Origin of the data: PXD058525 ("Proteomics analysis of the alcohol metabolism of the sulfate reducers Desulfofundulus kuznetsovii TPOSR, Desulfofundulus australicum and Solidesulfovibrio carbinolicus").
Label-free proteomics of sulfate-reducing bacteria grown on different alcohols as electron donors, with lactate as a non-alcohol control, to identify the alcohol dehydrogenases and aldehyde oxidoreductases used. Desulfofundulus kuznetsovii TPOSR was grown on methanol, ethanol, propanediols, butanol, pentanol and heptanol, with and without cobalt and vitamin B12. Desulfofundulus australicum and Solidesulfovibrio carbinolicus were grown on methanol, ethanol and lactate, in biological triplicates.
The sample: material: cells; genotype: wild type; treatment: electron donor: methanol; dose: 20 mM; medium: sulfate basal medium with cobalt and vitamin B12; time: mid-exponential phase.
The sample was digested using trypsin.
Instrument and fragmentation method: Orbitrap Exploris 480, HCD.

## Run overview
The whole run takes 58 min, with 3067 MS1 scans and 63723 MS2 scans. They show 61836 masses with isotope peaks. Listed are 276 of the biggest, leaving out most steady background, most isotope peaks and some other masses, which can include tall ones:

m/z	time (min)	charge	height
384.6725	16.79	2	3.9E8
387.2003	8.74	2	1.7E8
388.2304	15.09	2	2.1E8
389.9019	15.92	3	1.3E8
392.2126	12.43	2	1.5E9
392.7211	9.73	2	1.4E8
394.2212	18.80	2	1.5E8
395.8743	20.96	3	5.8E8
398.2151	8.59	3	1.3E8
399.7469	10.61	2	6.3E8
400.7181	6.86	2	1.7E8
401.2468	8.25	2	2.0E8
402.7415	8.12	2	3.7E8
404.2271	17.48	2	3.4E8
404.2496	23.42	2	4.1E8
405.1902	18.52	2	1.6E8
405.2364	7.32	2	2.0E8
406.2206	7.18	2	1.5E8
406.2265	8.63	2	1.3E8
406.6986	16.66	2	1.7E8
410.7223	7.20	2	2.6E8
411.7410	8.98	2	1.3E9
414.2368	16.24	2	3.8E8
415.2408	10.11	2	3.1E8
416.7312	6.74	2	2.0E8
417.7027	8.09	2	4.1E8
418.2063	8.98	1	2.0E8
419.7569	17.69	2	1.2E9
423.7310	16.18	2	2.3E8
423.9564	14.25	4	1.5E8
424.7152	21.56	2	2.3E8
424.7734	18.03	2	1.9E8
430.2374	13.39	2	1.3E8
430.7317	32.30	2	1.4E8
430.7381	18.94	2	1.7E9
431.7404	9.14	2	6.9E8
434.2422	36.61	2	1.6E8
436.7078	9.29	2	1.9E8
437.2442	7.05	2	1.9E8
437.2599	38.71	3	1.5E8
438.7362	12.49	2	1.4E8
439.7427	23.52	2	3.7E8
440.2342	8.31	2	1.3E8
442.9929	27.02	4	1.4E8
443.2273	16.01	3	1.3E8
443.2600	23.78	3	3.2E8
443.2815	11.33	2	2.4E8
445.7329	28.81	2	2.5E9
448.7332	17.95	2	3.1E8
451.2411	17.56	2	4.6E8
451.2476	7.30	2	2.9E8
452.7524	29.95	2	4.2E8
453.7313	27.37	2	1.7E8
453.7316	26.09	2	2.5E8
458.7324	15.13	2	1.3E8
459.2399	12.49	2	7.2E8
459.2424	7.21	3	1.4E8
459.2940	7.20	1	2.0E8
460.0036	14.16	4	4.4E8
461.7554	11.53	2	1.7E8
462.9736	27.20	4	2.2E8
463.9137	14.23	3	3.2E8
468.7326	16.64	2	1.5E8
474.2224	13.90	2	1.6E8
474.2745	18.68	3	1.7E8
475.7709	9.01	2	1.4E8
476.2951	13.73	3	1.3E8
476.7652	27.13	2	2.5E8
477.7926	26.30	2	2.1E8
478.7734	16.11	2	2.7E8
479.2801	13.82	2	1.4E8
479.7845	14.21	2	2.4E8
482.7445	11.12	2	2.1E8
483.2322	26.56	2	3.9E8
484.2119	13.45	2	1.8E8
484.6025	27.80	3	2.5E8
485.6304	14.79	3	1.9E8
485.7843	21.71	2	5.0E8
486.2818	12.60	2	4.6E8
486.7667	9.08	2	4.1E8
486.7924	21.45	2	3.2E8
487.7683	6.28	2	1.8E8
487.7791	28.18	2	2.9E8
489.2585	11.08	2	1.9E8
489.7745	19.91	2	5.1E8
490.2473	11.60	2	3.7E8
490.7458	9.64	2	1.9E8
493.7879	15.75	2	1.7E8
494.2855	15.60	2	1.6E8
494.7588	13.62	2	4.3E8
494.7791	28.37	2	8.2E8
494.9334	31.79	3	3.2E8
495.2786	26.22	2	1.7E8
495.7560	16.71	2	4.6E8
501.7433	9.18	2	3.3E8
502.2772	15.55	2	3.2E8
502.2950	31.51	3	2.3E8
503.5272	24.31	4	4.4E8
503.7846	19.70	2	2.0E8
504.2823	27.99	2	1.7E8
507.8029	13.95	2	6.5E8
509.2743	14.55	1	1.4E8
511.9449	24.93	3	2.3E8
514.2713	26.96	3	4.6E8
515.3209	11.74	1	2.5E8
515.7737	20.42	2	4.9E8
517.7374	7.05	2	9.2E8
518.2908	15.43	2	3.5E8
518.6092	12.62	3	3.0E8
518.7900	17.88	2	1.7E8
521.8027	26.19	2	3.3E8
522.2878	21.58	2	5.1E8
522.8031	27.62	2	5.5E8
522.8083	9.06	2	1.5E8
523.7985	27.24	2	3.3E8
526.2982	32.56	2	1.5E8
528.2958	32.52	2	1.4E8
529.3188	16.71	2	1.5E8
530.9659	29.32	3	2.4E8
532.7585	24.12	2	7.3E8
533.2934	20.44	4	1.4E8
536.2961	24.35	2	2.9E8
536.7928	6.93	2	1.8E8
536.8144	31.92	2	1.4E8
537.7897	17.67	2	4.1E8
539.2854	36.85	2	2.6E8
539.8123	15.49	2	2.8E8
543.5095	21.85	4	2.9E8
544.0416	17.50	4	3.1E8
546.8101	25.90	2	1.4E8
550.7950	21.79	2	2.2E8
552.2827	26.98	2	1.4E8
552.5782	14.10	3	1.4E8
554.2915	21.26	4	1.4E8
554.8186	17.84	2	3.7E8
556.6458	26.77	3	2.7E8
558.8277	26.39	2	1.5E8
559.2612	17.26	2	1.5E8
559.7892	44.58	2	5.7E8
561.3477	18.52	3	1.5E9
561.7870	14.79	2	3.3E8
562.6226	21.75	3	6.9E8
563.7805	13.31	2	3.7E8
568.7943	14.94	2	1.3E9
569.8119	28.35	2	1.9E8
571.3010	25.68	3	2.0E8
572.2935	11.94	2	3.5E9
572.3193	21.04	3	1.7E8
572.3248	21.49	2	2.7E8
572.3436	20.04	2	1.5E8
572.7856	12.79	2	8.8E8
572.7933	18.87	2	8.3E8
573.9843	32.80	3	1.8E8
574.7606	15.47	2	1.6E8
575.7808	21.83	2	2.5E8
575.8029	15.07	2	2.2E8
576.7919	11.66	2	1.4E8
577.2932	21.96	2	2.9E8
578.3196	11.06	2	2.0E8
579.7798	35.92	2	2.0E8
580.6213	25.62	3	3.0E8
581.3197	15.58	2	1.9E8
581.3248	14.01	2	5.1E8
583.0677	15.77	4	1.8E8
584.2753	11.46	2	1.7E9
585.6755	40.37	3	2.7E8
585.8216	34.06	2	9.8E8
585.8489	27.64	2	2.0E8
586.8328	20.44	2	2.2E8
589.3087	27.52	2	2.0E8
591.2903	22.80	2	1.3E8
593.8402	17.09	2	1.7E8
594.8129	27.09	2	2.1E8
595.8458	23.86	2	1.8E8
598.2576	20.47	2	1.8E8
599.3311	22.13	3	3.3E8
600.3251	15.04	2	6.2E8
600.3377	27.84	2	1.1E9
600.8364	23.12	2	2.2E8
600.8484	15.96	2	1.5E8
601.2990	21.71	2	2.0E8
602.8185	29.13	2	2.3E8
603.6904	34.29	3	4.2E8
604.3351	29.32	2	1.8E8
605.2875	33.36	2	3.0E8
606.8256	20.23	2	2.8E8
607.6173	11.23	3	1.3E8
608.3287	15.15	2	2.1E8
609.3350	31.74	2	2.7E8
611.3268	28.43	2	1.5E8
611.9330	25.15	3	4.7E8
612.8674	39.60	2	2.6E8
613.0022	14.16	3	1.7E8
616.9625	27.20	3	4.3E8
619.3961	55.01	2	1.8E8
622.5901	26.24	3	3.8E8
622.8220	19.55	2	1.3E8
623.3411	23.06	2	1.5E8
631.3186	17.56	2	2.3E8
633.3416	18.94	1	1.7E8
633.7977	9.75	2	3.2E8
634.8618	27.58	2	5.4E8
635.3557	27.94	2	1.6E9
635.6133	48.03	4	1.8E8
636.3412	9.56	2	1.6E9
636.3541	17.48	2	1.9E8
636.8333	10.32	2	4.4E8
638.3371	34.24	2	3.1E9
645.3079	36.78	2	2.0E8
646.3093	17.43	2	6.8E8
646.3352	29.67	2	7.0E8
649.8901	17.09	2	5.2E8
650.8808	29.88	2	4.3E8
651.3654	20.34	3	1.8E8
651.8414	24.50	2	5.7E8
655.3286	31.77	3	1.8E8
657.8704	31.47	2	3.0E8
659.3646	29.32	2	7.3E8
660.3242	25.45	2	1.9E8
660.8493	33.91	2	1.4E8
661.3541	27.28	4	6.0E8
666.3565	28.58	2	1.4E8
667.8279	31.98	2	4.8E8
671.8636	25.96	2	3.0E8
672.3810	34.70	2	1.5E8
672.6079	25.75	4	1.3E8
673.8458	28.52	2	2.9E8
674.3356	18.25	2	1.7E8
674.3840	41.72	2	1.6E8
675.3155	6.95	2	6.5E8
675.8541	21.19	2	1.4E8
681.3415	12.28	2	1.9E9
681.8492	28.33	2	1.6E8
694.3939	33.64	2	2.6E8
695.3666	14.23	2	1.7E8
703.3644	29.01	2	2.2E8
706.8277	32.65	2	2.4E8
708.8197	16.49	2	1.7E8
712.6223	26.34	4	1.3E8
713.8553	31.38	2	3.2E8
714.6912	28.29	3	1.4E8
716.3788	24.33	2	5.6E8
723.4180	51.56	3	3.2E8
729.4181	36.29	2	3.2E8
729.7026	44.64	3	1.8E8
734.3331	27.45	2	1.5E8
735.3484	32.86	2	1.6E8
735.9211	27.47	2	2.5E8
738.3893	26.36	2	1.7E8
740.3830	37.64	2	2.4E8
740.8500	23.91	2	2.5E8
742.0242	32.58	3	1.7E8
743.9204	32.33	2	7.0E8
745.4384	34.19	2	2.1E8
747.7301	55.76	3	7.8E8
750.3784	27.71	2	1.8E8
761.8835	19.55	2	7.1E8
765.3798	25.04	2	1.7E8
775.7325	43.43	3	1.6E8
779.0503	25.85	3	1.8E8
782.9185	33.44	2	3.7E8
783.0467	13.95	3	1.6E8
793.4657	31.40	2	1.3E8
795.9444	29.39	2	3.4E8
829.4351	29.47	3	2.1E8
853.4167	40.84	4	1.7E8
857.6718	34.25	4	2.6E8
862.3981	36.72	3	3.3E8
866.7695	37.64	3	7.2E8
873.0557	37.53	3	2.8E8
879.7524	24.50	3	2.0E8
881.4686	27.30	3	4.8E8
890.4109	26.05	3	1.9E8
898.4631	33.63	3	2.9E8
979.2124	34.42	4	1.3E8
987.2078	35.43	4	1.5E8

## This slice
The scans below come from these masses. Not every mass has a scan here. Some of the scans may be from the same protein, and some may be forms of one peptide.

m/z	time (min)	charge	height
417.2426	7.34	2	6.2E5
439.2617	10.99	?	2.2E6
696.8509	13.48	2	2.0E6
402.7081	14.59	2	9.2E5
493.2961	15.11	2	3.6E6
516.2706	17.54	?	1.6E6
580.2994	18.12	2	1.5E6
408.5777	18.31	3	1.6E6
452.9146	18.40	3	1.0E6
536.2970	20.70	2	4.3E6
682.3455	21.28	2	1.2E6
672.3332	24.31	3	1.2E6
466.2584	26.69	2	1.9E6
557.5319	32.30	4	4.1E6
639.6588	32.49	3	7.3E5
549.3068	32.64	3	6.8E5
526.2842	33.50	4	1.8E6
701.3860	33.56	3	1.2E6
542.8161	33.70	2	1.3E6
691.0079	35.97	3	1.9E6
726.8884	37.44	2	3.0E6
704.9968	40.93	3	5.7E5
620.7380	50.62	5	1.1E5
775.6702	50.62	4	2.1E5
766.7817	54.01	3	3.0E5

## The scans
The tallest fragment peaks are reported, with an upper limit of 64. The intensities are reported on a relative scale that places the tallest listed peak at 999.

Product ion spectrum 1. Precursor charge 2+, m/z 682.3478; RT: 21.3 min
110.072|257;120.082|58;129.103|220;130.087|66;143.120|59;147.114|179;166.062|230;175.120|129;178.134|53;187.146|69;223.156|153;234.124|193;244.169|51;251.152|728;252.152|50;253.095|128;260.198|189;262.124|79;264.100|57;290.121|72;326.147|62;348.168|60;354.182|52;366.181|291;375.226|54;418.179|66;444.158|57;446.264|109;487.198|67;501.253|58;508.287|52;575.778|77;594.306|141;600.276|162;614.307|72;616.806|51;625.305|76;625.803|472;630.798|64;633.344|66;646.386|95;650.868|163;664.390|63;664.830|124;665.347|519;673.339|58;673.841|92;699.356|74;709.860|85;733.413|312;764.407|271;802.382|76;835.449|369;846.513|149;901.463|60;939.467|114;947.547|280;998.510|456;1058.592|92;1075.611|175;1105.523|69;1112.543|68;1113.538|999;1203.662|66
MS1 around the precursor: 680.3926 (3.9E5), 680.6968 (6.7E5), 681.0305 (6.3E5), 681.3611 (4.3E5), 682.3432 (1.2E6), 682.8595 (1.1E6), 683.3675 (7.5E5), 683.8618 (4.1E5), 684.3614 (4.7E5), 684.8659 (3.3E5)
What each peak is: immonium H (110.07) | immonium F (120.08) | y1 (175.12) | a2 (223.16) | b2 (251.15) | HD internal (253.10) | b3-H2O (348.17) | b3 (366.18) | HDYA internal (487.20) | y6 (594.31) | b5 (600.28) | y12-H2O^2 (616.81) | y12^2 (625.80) | y7 (665.35) | prec-H2O^2 (673.34) | prec-NH3^2 (673.84) | b6 (699.36) | y8 (764.41) | y9 (835.45) | y10 (998.51) | y11 (1113.54)
ID: LHDYAVASGFGAR
Match confidence: 99%

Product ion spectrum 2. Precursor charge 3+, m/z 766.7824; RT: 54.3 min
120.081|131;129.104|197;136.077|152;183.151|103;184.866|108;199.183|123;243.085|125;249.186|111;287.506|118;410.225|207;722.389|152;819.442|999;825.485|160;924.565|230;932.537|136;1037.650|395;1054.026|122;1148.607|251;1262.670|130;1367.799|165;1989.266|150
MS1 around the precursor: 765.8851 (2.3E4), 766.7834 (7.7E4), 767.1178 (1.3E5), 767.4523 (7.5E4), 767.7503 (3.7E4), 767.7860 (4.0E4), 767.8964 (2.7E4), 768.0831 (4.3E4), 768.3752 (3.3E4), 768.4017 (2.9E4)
What each peak is: immonium F (120.08) | immonium Y (136.08) | y7^2 (410.23) | y6 (722.39) | y7 (819.44) | b8 (924.57) | y8 (932.54) | b9 (1037.65) | y10 (1148.61)
ID: VKPFEPLILITDLPYEALAR
Match confidence: 90%

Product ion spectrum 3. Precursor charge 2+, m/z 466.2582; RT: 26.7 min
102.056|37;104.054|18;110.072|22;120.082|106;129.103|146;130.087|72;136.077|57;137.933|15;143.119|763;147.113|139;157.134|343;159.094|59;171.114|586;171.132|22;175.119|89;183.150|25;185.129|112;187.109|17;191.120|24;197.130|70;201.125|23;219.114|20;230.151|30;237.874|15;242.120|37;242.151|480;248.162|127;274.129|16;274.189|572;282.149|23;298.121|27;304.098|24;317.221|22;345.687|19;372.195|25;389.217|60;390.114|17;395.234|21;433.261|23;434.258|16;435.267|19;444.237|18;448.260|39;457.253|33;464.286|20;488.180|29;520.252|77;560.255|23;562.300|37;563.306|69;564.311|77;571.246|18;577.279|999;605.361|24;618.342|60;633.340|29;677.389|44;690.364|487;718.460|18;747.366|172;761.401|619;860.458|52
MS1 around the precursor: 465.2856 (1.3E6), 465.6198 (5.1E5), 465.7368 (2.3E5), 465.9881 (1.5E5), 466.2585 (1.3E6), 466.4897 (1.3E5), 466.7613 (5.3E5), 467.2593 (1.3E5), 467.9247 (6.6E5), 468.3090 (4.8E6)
What each peak is: immonium M (104.05) | a2 (143.12) | LA-CO internal (157.13) | b2 (171.11) | y1 (175.12) | LA internal (185.13) | b3 (242.15) | y2 (274.19) | GMD internal (304.10) | y6^2 (345.69) | y3 (389.22) | prec-H2O^2 (457.25) | y4 (520.25) | y5-NH3 (560.26) | y5 (577.28) | y6 (690.36) | y7 (761.40)
ID: GLALGMDVR
Match confidence: 99%

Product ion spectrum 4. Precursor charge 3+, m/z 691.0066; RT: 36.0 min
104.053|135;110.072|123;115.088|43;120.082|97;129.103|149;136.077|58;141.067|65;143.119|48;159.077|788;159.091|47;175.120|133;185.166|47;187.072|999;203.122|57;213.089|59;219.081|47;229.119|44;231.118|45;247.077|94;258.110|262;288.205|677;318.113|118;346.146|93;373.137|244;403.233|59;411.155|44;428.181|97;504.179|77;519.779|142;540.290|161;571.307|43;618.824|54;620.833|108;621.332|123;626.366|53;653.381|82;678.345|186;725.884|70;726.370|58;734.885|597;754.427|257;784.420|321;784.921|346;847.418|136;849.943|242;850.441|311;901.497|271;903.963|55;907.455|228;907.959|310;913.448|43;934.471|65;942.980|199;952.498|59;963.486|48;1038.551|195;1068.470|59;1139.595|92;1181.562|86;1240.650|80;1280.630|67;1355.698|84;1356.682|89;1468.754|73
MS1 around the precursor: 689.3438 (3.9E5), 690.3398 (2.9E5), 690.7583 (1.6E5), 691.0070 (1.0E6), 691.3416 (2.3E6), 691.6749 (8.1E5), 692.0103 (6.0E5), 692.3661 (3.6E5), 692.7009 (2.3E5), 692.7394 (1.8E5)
What each peak is: immonium M (104.05) | immonium H (110.07) | immonium F (120.08) | a2 (159.08) | y1 (175.12) | b2 (187.07) | MV-CO internal (203.12) | DM-CO internal (219.08) | LD internal (229.12) | MV internal (231.12) | DM internal (247.08) | b3 (258.11) | y2 (288.21) | ADM internal (318.11) | DMV internal (346.15) | b4 (373.14) | y3 (403.23) | b5 (504.18) | y8^2 (519.78) | y4 (540.29) | y10^2 (620.83) | y10^2 M+1 (621.33) | y5 (653.38) | y11^2 (678.35) | y12-H2O^2 (725.88) | y12-NH3^2 (726.37) | y12^2 (734.89) | y6 (754.43) | y13^2 (784.42) | y13^2 M+1 (784.92) | y14^2 (849.94) | y14^2 M+1 (850.44) | y7 (901.50) | y15^2 (907.46) | y15^2 M+1 (907.96) | y16-NH3^2 (934.47) | y16^2 (942.98) | y8 (1038.55) | y9 (1139.60) | y10 (1240.65) | y11 (1355.70) | y12 (1468.75)
ID: DAADMVLDTTHFTIHDLR
Match confidence: 99%

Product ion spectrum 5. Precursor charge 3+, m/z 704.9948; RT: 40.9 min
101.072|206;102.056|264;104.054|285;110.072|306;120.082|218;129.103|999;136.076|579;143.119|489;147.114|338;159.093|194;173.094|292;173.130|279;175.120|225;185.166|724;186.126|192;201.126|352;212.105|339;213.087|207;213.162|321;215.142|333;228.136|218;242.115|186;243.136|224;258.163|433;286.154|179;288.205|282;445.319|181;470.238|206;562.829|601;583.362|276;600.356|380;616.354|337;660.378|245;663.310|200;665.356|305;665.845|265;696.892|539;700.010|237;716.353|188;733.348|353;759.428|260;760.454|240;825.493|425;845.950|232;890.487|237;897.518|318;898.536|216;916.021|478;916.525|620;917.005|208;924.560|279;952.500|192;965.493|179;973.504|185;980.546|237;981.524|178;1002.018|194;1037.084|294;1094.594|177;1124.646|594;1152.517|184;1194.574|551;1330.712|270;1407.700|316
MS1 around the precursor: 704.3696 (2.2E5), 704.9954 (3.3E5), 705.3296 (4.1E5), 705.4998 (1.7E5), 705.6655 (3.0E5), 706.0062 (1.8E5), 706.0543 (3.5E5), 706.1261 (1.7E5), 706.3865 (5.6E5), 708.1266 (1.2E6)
What each peak is: no ion series assigned
ID: no peptide assigned

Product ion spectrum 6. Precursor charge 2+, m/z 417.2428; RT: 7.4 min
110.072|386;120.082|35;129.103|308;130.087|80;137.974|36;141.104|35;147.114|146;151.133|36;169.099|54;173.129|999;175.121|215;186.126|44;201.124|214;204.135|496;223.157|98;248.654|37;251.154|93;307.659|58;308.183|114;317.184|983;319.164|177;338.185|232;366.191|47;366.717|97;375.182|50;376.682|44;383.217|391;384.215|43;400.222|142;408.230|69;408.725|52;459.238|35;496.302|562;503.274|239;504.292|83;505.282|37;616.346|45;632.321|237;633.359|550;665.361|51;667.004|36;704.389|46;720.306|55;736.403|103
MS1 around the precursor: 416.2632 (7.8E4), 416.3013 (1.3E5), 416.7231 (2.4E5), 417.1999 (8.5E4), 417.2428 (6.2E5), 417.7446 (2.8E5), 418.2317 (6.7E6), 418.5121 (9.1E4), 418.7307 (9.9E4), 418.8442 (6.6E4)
What each peak is: immonium H (110.07) | a2 (173.13) | y1 (175.12) | b2 (201.12) | HL-CO internal (223.16) | y4^2 (248.65) | HL internal (251.15) | y5^2 (317.18) | b3 (338.19) | y3-NH3 (366.19) | y6^2 (366.72) | y3 (383.22) | prec-H2O^2 (408.23) | prec-NH3^2 (408.73) | y4 (496.30) | y5 (633.36)
ID: TVHLHAR
Match confidence: 80%

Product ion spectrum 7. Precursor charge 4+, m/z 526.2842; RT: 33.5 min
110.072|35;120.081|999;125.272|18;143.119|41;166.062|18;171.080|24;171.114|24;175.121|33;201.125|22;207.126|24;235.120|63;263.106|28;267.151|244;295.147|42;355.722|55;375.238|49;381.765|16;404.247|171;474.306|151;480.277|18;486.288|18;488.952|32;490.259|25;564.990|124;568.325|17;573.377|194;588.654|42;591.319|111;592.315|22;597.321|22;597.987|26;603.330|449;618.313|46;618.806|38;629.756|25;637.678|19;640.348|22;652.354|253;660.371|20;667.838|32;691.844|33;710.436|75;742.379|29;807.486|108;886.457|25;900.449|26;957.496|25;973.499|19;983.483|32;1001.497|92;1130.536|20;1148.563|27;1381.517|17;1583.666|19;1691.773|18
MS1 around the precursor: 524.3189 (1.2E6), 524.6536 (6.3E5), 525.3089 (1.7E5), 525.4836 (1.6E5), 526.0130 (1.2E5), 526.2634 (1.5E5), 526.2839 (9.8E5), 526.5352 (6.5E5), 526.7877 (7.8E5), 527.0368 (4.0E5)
What each peak is: immonium H (110.07) | immonium F (120.08) | y1 (175.12) | VT internal (201.13) | PH-CO internal (207.13) | PH internal (235.12) | FD internal (263.11) | a2 (267.15) | b2 (295.15) | y6^2 (355.72) | y3 (375.24) | y7^2 (404.25) | y4 (474.31) | y13^3 (488.95) | y15^3 (564.99) | y5 (573.38) | y16^3 (603.33) | y17^3 (652.35) | y6 (710.44) | y7 (807.49)
ID: FFDLDRLEASTPHVVTVR
Match confidence: 99%

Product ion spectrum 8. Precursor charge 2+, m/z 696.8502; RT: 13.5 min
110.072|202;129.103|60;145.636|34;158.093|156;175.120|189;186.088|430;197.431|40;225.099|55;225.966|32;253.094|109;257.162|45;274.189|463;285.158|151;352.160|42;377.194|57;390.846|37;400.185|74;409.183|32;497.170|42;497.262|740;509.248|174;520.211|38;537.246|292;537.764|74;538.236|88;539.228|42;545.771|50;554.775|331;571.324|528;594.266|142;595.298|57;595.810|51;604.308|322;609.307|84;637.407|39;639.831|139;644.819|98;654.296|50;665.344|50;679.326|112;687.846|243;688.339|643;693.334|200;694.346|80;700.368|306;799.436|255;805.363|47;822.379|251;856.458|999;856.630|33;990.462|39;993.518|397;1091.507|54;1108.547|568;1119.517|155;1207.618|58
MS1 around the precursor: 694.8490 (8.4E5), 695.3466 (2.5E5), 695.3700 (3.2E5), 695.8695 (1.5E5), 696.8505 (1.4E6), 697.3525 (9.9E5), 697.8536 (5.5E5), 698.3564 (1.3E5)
What each peak is: immonium H (110.07) | a2 (158.09) | y1 (175.12) | b2 (186.09) | DH-CO internal (225.10) | DH internal (253.09) | a3 (257.16) | y2 (274.19) | b3 (285.16) | b4 (400.19) | VDHG internal (409.18) | y9^2 (497.26) | a5 (509.25) | b5 (537.25) | y10-H2O^2 (545.77) | y10^2 (554.78) | y5 (571.32) | b6 (594.27) | y11^2 (604.31) | y12^2 (639.83) | a7 (665.34) | prec-H2O^2 (687.85) | prec-NH3^2 (688.34) | b7 (693.33) | y6 (700.37) | y7 (799.44) | b8 (822.38) | y8 (856.46) | b10 (990.46) | y9 (993.52) | y10 (1108.55) | b11 (1119.52) | y11 (1207.62)
ID: NAVDHGVEPAEVR
Match confidence: 99%

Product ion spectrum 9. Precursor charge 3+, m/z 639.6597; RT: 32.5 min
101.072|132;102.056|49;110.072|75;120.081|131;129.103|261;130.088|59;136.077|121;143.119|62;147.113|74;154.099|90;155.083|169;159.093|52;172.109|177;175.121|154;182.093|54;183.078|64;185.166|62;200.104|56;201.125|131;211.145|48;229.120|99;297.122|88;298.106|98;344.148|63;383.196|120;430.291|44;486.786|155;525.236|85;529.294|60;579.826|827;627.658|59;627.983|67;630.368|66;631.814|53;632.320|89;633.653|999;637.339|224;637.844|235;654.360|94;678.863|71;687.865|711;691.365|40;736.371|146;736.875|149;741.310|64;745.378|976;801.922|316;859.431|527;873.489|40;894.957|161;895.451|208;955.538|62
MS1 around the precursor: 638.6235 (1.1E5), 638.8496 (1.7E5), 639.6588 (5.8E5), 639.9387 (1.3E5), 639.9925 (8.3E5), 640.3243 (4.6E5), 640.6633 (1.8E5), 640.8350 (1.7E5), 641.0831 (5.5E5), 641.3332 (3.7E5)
What each peak is: a1 (101.07) | immonium E (102.06) | immonium W (159.09) | a2 (172.11) | y1 (175.12) | b2-H2O (182.09) | b2-NH3 (183.08) | b2 (200.10) | DL-CO internal (201.13) | DL internal (229.12) | b3-H2O (297.12) | b3-NH3 (298.11) | DLD internal (344.15) | y3 (430.29) | y9^2 (486.79) | b5-H2O (525.24) | y10^2 (579.83) | y5 (630.37) | prec-H2O^3 (633.65) | y11^2 (637.34) | y11^2 M+1 (637.84) | y12-H2O^2 (678.86) | y12^2 (687.87) | y13-H2O^2 (736.37) | y13-H2O^2 M+1 (736.88) | b7-H2O (741.31) | y13^2 (745.38) | y14^2 (801.92) | y15^2 (859.43) | y16^2 (894.96) | y16^2 M+1 (895.45) | y9-NH3 (955.54)
ID: QADLDTDWGATLAEVRR
Match confidence: 99%

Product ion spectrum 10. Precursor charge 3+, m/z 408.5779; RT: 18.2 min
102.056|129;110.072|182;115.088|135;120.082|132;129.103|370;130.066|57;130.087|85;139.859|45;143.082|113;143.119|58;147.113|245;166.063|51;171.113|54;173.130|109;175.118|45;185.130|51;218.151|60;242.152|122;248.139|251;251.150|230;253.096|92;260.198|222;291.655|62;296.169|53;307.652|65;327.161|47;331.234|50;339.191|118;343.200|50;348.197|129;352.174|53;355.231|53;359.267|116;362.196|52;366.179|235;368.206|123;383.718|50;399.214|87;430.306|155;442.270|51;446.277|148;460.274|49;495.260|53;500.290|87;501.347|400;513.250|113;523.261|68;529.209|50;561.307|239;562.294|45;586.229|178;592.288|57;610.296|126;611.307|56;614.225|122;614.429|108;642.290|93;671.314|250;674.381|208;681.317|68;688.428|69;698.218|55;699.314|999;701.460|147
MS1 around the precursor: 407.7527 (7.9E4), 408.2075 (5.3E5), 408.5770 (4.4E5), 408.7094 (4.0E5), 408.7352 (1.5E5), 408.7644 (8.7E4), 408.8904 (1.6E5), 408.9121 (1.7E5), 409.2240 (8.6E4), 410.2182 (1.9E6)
What each peak is: immonium H (110.07) | y1-H2O (129.10) | y1-NH3 (130.09) | y1 (147.11) | AAV internal (242.15) | y2 (260.20) | AASL internal (343.20) | y3 (359.27) | b7^2 (362.20) | y4 (430.31) | y5 (501.35) | b5 (523.26) | b6-H2O (592.29) | b6 (610.30) | y6 (614.43) | y7 (701.46)
ID: HKDAASLAAVLK
Match confidence: 99%

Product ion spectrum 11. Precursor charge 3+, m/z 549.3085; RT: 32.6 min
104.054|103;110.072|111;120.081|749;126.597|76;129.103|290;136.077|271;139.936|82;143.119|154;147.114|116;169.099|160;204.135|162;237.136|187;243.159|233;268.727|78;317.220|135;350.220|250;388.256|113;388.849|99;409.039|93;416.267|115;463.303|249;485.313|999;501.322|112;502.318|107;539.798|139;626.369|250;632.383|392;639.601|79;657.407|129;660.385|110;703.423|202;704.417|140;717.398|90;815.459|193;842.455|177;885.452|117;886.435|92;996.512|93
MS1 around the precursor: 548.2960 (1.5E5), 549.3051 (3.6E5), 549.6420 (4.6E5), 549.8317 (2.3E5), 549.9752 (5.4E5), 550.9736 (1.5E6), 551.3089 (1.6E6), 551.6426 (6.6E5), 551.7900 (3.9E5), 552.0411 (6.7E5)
What each peak is: immonium H (110.07) | immonium F (120.08) | y1-H2O (129.10) | immonium Y (136.08) | y1 (147.11) | PA internal (169.10) | y2 (204.14) | b2 (237.14) | y5^2 (243.16) | y3 (317.22) | b3 (350.22) | y4 (388.26) | b4 (463.30) | y5 (485.31) | b5 (626.37) | y6 (632.38) | y7 (703.42) | b7 (842.46) | b9-H2O (996.51)
ID: VHLLYTDTAFPALGK
Match confidence: 99%

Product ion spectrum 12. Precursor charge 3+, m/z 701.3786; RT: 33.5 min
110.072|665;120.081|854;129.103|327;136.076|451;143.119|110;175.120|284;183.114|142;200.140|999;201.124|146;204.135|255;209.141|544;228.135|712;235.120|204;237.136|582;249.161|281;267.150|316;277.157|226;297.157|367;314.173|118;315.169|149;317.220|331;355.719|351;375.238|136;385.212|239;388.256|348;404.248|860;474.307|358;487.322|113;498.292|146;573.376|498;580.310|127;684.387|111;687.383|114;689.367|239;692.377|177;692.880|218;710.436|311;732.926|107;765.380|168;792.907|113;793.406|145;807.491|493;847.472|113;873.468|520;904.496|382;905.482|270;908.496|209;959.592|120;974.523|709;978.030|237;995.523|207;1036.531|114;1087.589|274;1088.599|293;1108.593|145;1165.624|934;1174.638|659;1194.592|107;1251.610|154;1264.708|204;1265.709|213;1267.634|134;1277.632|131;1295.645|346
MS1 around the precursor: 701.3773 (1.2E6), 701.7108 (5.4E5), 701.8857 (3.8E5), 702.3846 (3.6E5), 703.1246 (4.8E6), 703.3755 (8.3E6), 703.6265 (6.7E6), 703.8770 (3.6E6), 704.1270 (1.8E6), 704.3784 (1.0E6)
Same neutral mass as scan 7, at another charge and at about the same time. Recurring here: scan 7's y1, y3, y4, y5, y6, y6^2, y7 and y7^2.
What each peak is: immonium H (110.07) | immonium F (120.08) | y1 (175.12) | a2 (267.15) | LEA internal (314.17) | y6^2 (355.72) | y3 (375.24) | y7^2 (404.25) | y4 (474.31) | y9^2 (498.29) | y5 (573.38) | y6 (710.44) | y13^2 (732.93) | b13^2 (765.38) | y7 (807.49) | y16^2 (904.50) | y17^2 (978.03) | b8 (1036.53) | b10 (1194.59) | b11-H2O (1277.63) | b11 (1295.65)
ID: FFDLDRLEASTPHVVTVR
Match confidence: 99%
Apparently also in the isolation window: HVGLSGDVVYTVR (2+, m/z 701.38): b2 (237.14) | y8 (908.50) | y9 (995.52) | y11 (1165.62) | y12 (1264.71)

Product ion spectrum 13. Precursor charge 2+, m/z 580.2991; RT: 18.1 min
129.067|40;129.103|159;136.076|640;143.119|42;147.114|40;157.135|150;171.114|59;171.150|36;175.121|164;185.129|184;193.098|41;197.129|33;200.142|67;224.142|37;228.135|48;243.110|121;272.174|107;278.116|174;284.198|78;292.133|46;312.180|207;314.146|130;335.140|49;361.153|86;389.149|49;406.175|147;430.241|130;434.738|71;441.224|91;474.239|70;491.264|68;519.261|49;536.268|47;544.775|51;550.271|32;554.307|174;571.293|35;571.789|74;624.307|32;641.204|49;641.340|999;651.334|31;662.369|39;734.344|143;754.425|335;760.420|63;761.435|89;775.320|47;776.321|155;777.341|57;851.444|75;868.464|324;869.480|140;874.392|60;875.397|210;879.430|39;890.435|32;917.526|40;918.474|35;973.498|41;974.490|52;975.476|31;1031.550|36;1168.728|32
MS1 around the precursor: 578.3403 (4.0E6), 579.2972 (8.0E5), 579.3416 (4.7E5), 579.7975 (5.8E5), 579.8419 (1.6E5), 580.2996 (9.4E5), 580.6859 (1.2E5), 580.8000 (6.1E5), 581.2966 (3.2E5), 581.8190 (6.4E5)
What each peak is: b2 (129.07) | immonium Y (136.08) | y1 (175.12) | NI-CO internal (200.14) | NI internal (228.14) | YN internal (278.12) | b3 (292.13) | y2 (312.18) | GYN internal (335.14) | b4-NH3 (389.15) | b4 (406.18) | y7^2 (434.74) | y3 (441.22) | a5 (491.26) | b5 (519.26) | y9-NH3^2 (536.27) | y9^2 (544.78) | y4 (554.31) | prec-H2O^2 (571.29) | prec-NH3^2 (571.79) | y5-NH3 (624.31) | y5 (641.34) | y6 (754.43) | y7-NH3 (851.44) | y7 (868.46)
ID: AGYNISLEHR
Match confidence: 99%

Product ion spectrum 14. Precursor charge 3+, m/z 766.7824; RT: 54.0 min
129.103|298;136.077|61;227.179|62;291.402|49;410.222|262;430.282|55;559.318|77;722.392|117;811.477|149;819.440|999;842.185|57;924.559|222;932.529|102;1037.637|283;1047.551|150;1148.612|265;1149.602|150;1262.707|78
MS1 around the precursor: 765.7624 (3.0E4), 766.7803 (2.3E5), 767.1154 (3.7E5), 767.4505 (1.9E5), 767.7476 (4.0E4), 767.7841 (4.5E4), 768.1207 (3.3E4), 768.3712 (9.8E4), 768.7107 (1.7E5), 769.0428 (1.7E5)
Same precursor as scan 2 and at about the same time. Recurring here: that scan's b8, b9, y6, y7, y7^2, y8 and y10.
What each peak is: immonium Y (136.08) | y7^2 (410.22) | y4 (430.28) | y5 (559.32) | y6 (722.39) | b7 (811.48) | y7 (819.44) | b8 (924.56) | y8 (932.53) | b9 (1037.64) | y9 (1047.55) | y10 (1148.61)
ID: VKPFEPLILITDLPYEALAR
Match confidence: 99%

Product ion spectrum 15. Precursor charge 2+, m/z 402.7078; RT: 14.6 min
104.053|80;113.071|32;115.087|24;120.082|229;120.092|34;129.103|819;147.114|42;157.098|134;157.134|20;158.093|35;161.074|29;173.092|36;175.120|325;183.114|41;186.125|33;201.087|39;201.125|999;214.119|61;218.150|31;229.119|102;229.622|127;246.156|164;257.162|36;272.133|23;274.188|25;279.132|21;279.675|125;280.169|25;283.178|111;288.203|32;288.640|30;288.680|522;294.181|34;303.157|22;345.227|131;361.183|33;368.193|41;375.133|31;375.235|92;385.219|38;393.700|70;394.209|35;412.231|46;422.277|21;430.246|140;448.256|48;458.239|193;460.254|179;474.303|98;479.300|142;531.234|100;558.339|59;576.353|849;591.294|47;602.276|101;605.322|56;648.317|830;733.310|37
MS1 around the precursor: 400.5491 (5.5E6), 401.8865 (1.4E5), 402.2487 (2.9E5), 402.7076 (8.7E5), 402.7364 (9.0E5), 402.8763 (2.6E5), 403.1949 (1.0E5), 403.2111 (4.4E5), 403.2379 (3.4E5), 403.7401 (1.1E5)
What each peak is: immonium M (104.05) | a2 (129.10) | b2 (157.10) | y1-NH3 (158.09) | y1 (175.12) | a3 (186.13) | b3 (214.12) | y2-NH3 (257.16) | y2 (274.19) | y3 (345.23) | GMDA internal (375.13) | prec-H2O^2 (393.70) | y4 (460.25) | y5 (591.29) | y6 (648.32)
ID: GVGMDAVR
Match confidence: 99%
Apparently also in the isolation window: MRQDAMVTVR (3+, m/z 402.88): y3 (375.24) | y4 (474.30) | b4 (531.23) | b5 (602.28) | b6 (733.31)

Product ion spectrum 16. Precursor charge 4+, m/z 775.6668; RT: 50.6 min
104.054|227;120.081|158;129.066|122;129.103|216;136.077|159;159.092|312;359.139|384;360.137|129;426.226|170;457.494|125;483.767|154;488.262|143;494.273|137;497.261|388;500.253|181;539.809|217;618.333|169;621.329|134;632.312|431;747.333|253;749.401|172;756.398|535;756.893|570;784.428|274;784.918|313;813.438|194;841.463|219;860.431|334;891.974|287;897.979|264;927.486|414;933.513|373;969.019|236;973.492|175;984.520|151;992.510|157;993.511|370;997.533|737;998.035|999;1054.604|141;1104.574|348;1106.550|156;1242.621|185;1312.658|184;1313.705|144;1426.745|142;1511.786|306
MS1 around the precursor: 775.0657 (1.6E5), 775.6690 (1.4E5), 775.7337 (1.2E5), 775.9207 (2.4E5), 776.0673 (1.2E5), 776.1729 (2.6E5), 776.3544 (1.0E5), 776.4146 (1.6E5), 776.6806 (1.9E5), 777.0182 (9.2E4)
What each peak is: immonium M (104.05) | b11-H2O^2 (488.26) | b5 (494.27) | b11^2 (497.26) | y11^2 (621.33) | y15^2 (784.43) | y17^2 (897.98) | y18^2 (933.51) | y19^2 (969.02) | b11 (993.51) | y20^2 (997.53) | y20^2 M+1 (998.04) | y10 (1104.57) | y12 (1312.66)
ID: AAHTIKGDAGAIGAANLAALAHGAESVLELMR
Match confidence: 90%

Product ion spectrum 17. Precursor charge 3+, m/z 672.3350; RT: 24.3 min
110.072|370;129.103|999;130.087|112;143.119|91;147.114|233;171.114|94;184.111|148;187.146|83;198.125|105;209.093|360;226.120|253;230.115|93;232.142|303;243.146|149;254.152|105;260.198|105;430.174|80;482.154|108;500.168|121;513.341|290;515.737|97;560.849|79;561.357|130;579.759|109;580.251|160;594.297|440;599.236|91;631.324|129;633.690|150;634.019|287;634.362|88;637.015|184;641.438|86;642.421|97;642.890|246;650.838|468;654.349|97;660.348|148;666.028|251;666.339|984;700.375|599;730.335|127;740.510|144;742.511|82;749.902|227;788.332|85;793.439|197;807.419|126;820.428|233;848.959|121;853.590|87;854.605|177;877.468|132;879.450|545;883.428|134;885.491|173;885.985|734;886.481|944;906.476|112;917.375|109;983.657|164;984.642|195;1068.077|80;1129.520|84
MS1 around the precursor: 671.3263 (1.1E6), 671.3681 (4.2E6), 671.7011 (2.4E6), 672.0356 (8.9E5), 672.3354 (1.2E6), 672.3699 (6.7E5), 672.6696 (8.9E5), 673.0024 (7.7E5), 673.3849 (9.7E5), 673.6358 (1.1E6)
What each peak is: a2 (230.12) | y2 (232.14) | b5-NH3 (500.17) | y12^2 (594.30) | b6-NH3 (599.24) | y7 (631.32) | y13^2 (650.84) | prec-H2O^3 (666.34) | y14^2 (700.38) | y15^2 (749.90) | y16^2 (807.42) | y18^2 (879.45) | b18-H2O^2 (883.43)
ID: QEGSDVVIAVRDDGGGIDGR
Match confidence: 90%
Apparently also in the isolation window: NKGQWDYHEIVKPGVLK (3+, m/z 671.03): y1 (147.11) | b2 (243.15) | y2 (260.20) | y5 (513.34) | y6 (641.44) | y7 (740.51) | y8 (853.59)

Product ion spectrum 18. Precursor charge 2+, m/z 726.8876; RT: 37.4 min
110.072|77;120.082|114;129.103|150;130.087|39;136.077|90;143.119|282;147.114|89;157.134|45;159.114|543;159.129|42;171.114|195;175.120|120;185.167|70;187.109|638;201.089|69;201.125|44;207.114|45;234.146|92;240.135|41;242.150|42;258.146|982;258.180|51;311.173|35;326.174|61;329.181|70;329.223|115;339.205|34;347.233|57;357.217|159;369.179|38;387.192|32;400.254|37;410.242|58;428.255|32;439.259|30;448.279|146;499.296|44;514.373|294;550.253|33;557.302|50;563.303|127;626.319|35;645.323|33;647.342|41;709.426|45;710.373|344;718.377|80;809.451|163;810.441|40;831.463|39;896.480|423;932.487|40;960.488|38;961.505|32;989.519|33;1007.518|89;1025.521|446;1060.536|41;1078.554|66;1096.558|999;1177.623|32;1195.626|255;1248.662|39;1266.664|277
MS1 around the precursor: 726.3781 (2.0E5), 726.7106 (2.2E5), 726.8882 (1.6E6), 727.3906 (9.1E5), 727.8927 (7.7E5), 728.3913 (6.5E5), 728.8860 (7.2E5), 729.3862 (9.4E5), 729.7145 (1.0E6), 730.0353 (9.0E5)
What each peak is: immonium F (120.08) | y1-H2O (129.10) | y1-NH3 (130.09) | VA-CO internal (143.12) | y1 (147.11) | a2 (159.11) | VA internal (171.11) | b2 (187.11) | AE internal (201.09) | LS internal (201.13) | y2 (234.15) | b3-H2O (240.14) | AVA internal (242.15) | b3 (258.15) | y3-H2O (329.22) | b4-H2O (339.21) | y3 (347.23) | b4 (357.22) | VAES internal (387.19) | b5-H2O (410.24) | b5 (428.26) | y4 (448.28) | b6 (557.30) | y5 (563.30) | b7-H2O (626.32) | y6 (710.37) | prec-NH3^2 (718.38) | y7 (809.45) | y8 (896.48) | y9-H2O (1007.52) | y9 (1025.52) | y10-H2O (1078.55) | y10 (1096.56) | y11-H2O (1177.62) | y11 (1195.63) | y12-H2O (1248.66) | y12 (1266.66)
ID: SVAVAESVFDTLSK
Match confidence: 99%

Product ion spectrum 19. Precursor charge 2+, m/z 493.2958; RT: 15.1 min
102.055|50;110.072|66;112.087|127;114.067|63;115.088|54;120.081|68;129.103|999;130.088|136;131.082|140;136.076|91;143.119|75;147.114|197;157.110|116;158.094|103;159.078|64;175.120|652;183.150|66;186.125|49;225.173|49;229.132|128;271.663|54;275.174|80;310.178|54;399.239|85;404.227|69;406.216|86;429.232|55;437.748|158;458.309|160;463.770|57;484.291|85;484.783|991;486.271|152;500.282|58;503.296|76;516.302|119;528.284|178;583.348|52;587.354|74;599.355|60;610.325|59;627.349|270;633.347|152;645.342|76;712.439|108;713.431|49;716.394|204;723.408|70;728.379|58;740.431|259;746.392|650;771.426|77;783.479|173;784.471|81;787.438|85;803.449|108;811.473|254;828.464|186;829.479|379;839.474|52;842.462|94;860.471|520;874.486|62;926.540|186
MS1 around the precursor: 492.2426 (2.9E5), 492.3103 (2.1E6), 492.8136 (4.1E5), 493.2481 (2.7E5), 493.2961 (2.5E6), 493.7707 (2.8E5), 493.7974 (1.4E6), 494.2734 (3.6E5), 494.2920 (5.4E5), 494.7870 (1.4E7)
What each peak is: immonium E (102.06) | immonium R-NH3 (112.09) | y1-H2O (157.11) | y1-NH3 (158.09) | y1 (175.12) | y2-NH3 (229.13) | b3 (399.24) | y4 (458.31) | prec-H2O^2 (484.29) | prec-NH3^2 (484.78) | a4 (500.28) | b4 (528.28) | y5 (587.35) | a5 (599.36) | b5-NH3 (610.33) | b5 (627.35) | a6 (712.44) | y6 (716.39) | b6-NH3 (723.41) | b6 (740.43) | a7 (783.48) | b7 (811.47) | y7 (829.48)
ID: RIEEVLAR
Match confidence: 99%

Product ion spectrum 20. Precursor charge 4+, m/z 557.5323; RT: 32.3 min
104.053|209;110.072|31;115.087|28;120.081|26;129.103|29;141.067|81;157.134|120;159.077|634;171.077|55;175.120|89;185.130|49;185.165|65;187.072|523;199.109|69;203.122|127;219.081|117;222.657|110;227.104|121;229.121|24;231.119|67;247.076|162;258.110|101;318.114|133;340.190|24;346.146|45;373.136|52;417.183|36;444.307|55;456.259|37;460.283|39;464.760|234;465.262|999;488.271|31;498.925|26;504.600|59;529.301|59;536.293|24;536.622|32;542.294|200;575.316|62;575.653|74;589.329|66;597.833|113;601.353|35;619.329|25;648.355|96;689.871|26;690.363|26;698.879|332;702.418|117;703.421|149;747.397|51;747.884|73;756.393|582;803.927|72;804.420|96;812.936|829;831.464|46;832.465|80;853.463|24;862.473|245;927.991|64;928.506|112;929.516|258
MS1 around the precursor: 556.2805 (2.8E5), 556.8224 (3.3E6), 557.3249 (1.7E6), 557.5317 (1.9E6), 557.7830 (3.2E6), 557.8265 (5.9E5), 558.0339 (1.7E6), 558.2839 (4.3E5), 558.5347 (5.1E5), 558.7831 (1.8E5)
Compared with scan 4, this peptide measures about 156.10 Da heavier. Shared peaks include that scan's b2, b3, b4 and y1. Moved by the same mass, divided by the ion's charge: that scan's y2 to 444.31 (y3 here), y8^2 to 597.83 (y9^2 here), y10^2 to 698.88 (y11^2 here), y11^2 to 756.39 (y12^2 here), y12^2 to 812.94 (y13^2 here).
What each peak is: immonium M (104.05) | immonium H (110.07) | immonium F (120.08) | a2 (159.08) | y1 (175.12) | b2 (187.07) | MV-CO internal (203.12) | DM-CO internal (219.08) | y3^2 (222.66) | LD internal (229.12) | MV internal (231.12) | DM internal (247.08) | b3 (258.11) | ADM internal (318.11) | y5-NH3^2 (340.19) | DMV internal (346.15) | b4 (373.14) | ADMV internal (417.18) | y3 (444.31) | y12^3 (504.60) | y8^2 (529.30) | y13^3 (542.29) | y14^3 (575.32) | y14^3 M+1 (575.65) | y9^2 (597.83) | y10^2 (648.36) | y11-H2O^2 (689.87) | y11-NH3^2 (690.36) | y11^2 (698.88) | y12-NH3^2 (747.88) | y12^2 (756.39) | y13-H2O^2 (803.93) | y13-NH3^2 (804.42) | y13^2 (812.94) | y14-H2O^2 (853.46) | y14^2 (862.47) | y15^2 (927.99)
ID: DAADMVLDTTHFTIHDLRR
Match confidence: 99%

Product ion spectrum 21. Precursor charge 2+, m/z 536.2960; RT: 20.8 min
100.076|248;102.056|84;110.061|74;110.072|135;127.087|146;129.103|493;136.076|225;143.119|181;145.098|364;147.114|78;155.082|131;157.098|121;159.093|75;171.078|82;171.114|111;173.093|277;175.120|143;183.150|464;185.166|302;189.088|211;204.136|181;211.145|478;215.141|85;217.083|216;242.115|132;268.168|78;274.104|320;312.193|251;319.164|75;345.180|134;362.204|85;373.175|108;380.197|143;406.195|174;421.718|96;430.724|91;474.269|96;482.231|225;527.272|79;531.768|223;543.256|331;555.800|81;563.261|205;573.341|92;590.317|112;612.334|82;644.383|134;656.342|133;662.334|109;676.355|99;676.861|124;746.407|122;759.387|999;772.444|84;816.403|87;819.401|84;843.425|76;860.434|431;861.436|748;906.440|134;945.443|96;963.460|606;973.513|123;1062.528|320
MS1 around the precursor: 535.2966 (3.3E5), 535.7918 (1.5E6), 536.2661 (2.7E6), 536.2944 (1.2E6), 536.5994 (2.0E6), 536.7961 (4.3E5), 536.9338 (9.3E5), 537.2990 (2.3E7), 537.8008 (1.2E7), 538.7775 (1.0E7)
What each peak is: immonium E (102.06) | a2 (143.12) | b2 (171.11) | y1 (175.12) | y4 (474.27) | b5-NH3 (482.23) | y5 (573.34) | y6 (644.38) | y7 (772.44)
ID: GLEQAVVAER
Match confidence: 90%
Apparently also in the isolation window: PLTPVMEAGR (2+, m/z 535.79): b2 (211.15) | b3 (312.19) | y6 (662.33) | y7 (759.39) | y8 (860.43)

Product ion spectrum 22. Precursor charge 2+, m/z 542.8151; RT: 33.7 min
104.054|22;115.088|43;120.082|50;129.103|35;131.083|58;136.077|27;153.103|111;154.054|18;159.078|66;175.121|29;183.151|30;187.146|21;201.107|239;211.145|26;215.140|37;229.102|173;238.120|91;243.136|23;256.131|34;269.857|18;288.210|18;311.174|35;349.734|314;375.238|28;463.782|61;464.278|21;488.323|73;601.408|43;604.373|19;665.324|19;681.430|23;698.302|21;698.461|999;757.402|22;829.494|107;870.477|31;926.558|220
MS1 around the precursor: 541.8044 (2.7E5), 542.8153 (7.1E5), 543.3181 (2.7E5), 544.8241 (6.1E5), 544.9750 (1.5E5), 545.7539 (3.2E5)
What each peak is: immonium M (104.05) | a2 (131.08) | b2 (159.08) | y1 (175.12) | PL-CO internal (183.15) | PM-CO internal (201.11) | PL internal (211.15) | PM internal (229.10) | b3-H2O (238.12) | b3 (256.13) | y6^2 (349.73) | y3 (375.24) | y8^2 (463.78) | y4 (488.32) | y5 (601.41) | y6-NH3 (681.43) | y6 (698.46) | y8 (926.56)
ID: GTPMPLLSLR
Match confidence: 99%

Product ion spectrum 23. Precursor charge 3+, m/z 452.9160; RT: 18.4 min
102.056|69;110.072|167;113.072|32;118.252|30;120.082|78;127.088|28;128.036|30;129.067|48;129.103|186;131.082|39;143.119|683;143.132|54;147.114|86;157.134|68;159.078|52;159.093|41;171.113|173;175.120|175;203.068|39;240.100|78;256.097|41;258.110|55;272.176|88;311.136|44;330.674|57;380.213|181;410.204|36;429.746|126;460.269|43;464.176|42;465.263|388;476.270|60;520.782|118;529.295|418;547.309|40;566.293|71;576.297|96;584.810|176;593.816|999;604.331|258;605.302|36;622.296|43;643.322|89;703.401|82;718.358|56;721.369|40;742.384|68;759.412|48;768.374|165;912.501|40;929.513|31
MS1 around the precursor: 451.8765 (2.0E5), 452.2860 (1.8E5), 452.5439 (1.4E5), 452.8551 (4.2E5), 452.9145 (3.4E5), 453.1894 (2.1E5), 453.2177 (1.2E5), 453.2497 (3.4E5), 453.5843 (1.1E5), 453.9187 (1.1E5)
Compared with scan 21, this peptide measures about 285.15 Da heavier. Shared peaks include that scan's b2 and y1. Moved by the same mass: that scan's y4 to 759.41 (y6 here), y6 to 929.51 (y8 here).
What each peak is: immonium E (102.06) | a2 (143.12) | b2 (171.11) | y1 (175.12) | EQ-H2O internal (240.10) | EQ internal (258.11) | y5^2 (330.67) | y6^2 (380.21) | b4-H2O (410.20) | y7^2 (429.75) | y3 (460.27) | y8^2 (465.26) | y9-NH3^2 (520.78) | y9^2 (529.30) | y10-H2O^2 (584.81) | y10^2 (593.82) | y5-NH3 (643.32) | y6-NH3 (742.38) | y6 (759.41) | y8-NH3 (912.50) | y8 (929.51)
ID: GLEQAVVAERER
Match confidence: 99%

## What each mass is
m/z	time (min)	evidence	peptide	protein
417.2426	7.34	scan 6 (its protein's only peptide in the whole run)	TVHLHAR (uncertain)	DUF814 domain-containing protein (A0A4P6I2Q8), if the peptide is right (rests on one peptide)
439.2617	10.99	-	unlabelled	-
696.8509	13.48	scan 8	NAVDHGVEPAEVR	Chemotaxis protein CheA (A0A4P6HPI6)
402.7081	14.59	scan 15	GVGMDAVR	Chemotaxis protein CheA (A0A4P6HPI6)
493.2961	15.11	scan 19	RIEEVLAR	trmH
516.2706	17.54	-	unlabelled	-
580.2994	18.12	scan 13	AGYNISLEHR	RNase adapter RapZ (A0A4V0YQY2)
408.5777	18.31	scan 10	HKDAASLAAVLK	trmH
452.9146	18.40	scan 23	GLEQAVVAERER	RNase adapter RapZ (A0A4V0YQY2)
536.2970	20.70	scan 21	GLEQAVVAER	RNase adapter RapZ (A0A4V0YQY2)
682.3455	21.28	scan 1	LHDYAVASGFGAR	mrdA
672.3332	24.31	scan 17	QEGSDVVIAVRDDGGGIDGR	Chemotaxis protein CheA (A0A4P6HPI6)
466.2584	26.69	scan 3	GLALGMDVR	RNase adapter RapZ (A0A4V0YQY2)
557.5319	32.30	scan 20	DAADMVLDTTHFTIHDLRR	RNase adapter RapZ (A0A4V0YQY2)
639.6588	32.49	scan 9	QADLDTDWGATLAEVRR	RNase adapter RapZ (A0A4V0YQY2)
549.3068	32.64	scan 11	VHLLYTDTAFPALGK	trmH
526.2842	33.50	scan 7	FFDLDRLEASTPHVVTVR	Chemotaxis protein CheA (A0A4P6HPI6)
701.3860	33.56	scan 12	FFDLDRLEASTPHVVTVR	Chemotaxis protein CheA (A0A4P6HPI6)
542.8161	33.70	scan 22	GTPMPLLSLR	Chemotaxis protein CheA (A0A4P6HPI6)
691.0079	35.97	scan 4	DAADMVLDTTHFTIHDLR	RNase adapter RapZ (A0A4V0YQY2)
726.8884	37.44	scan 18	SVAVAESVFDTLSK	RNase adapter RapZ (A0A4V0YQY2)
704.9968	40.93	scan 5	unlabelled	-
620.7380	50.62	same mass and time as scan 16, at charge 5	AAHTIKGDAGAIGAANLAALAHGAESVLELMR	Chemotaxis protein CheA (A0A4P6HPI6)
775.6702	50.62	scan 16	AAHTIKGDAGAIGAANLAALAHGAESVLELMR	Chemotaxis protein CheA (A0A4P6HPI6)
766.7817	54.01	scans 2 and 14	VKPFEPLILITDLPYEALAR	mrdA

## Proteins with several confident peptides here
- Scans 1, 2 and 14: 2 peptides of Penicillin-binding protein 2 (mrdA, A0A4P6HP39, Solidesulfovibrio carbinolicus). These scans cover residues 123-142 and 393-405 of its 621 residues.
- Scans 3, 4, 9, 13, 18, 20, 21 and 23: 8 peptides of RNase adapter RapZ (C3Y92_11935, A0A4V0YQY2, Solidesulfovibrio carbinolicus). These scans cover residues 61-86, 122-133, 139-157 and 267-290 of its 295 residues.
- Scans 7, 8, 12, 15, 16, 17 and 22: 6 peptides of Chemotaxis protein CheA (C3Y92_18970, A0A4P6HPI6, Solidesulfovibrio carbinolicus). These scans cover residues 47-78, 277-289, 306-325, 370-377, 452-461 and 463-480 of its 547 residues.
- Scans 10, 11 and 19: 3 peptides of tRNA (guanosine(18)-2'-O)-methyltransferase (trmH, A0A4P6I217, Solidesulfovibrio carbinolicus). These scans cover residues 12-19, 52-66 and 81-92 of its 196 residues.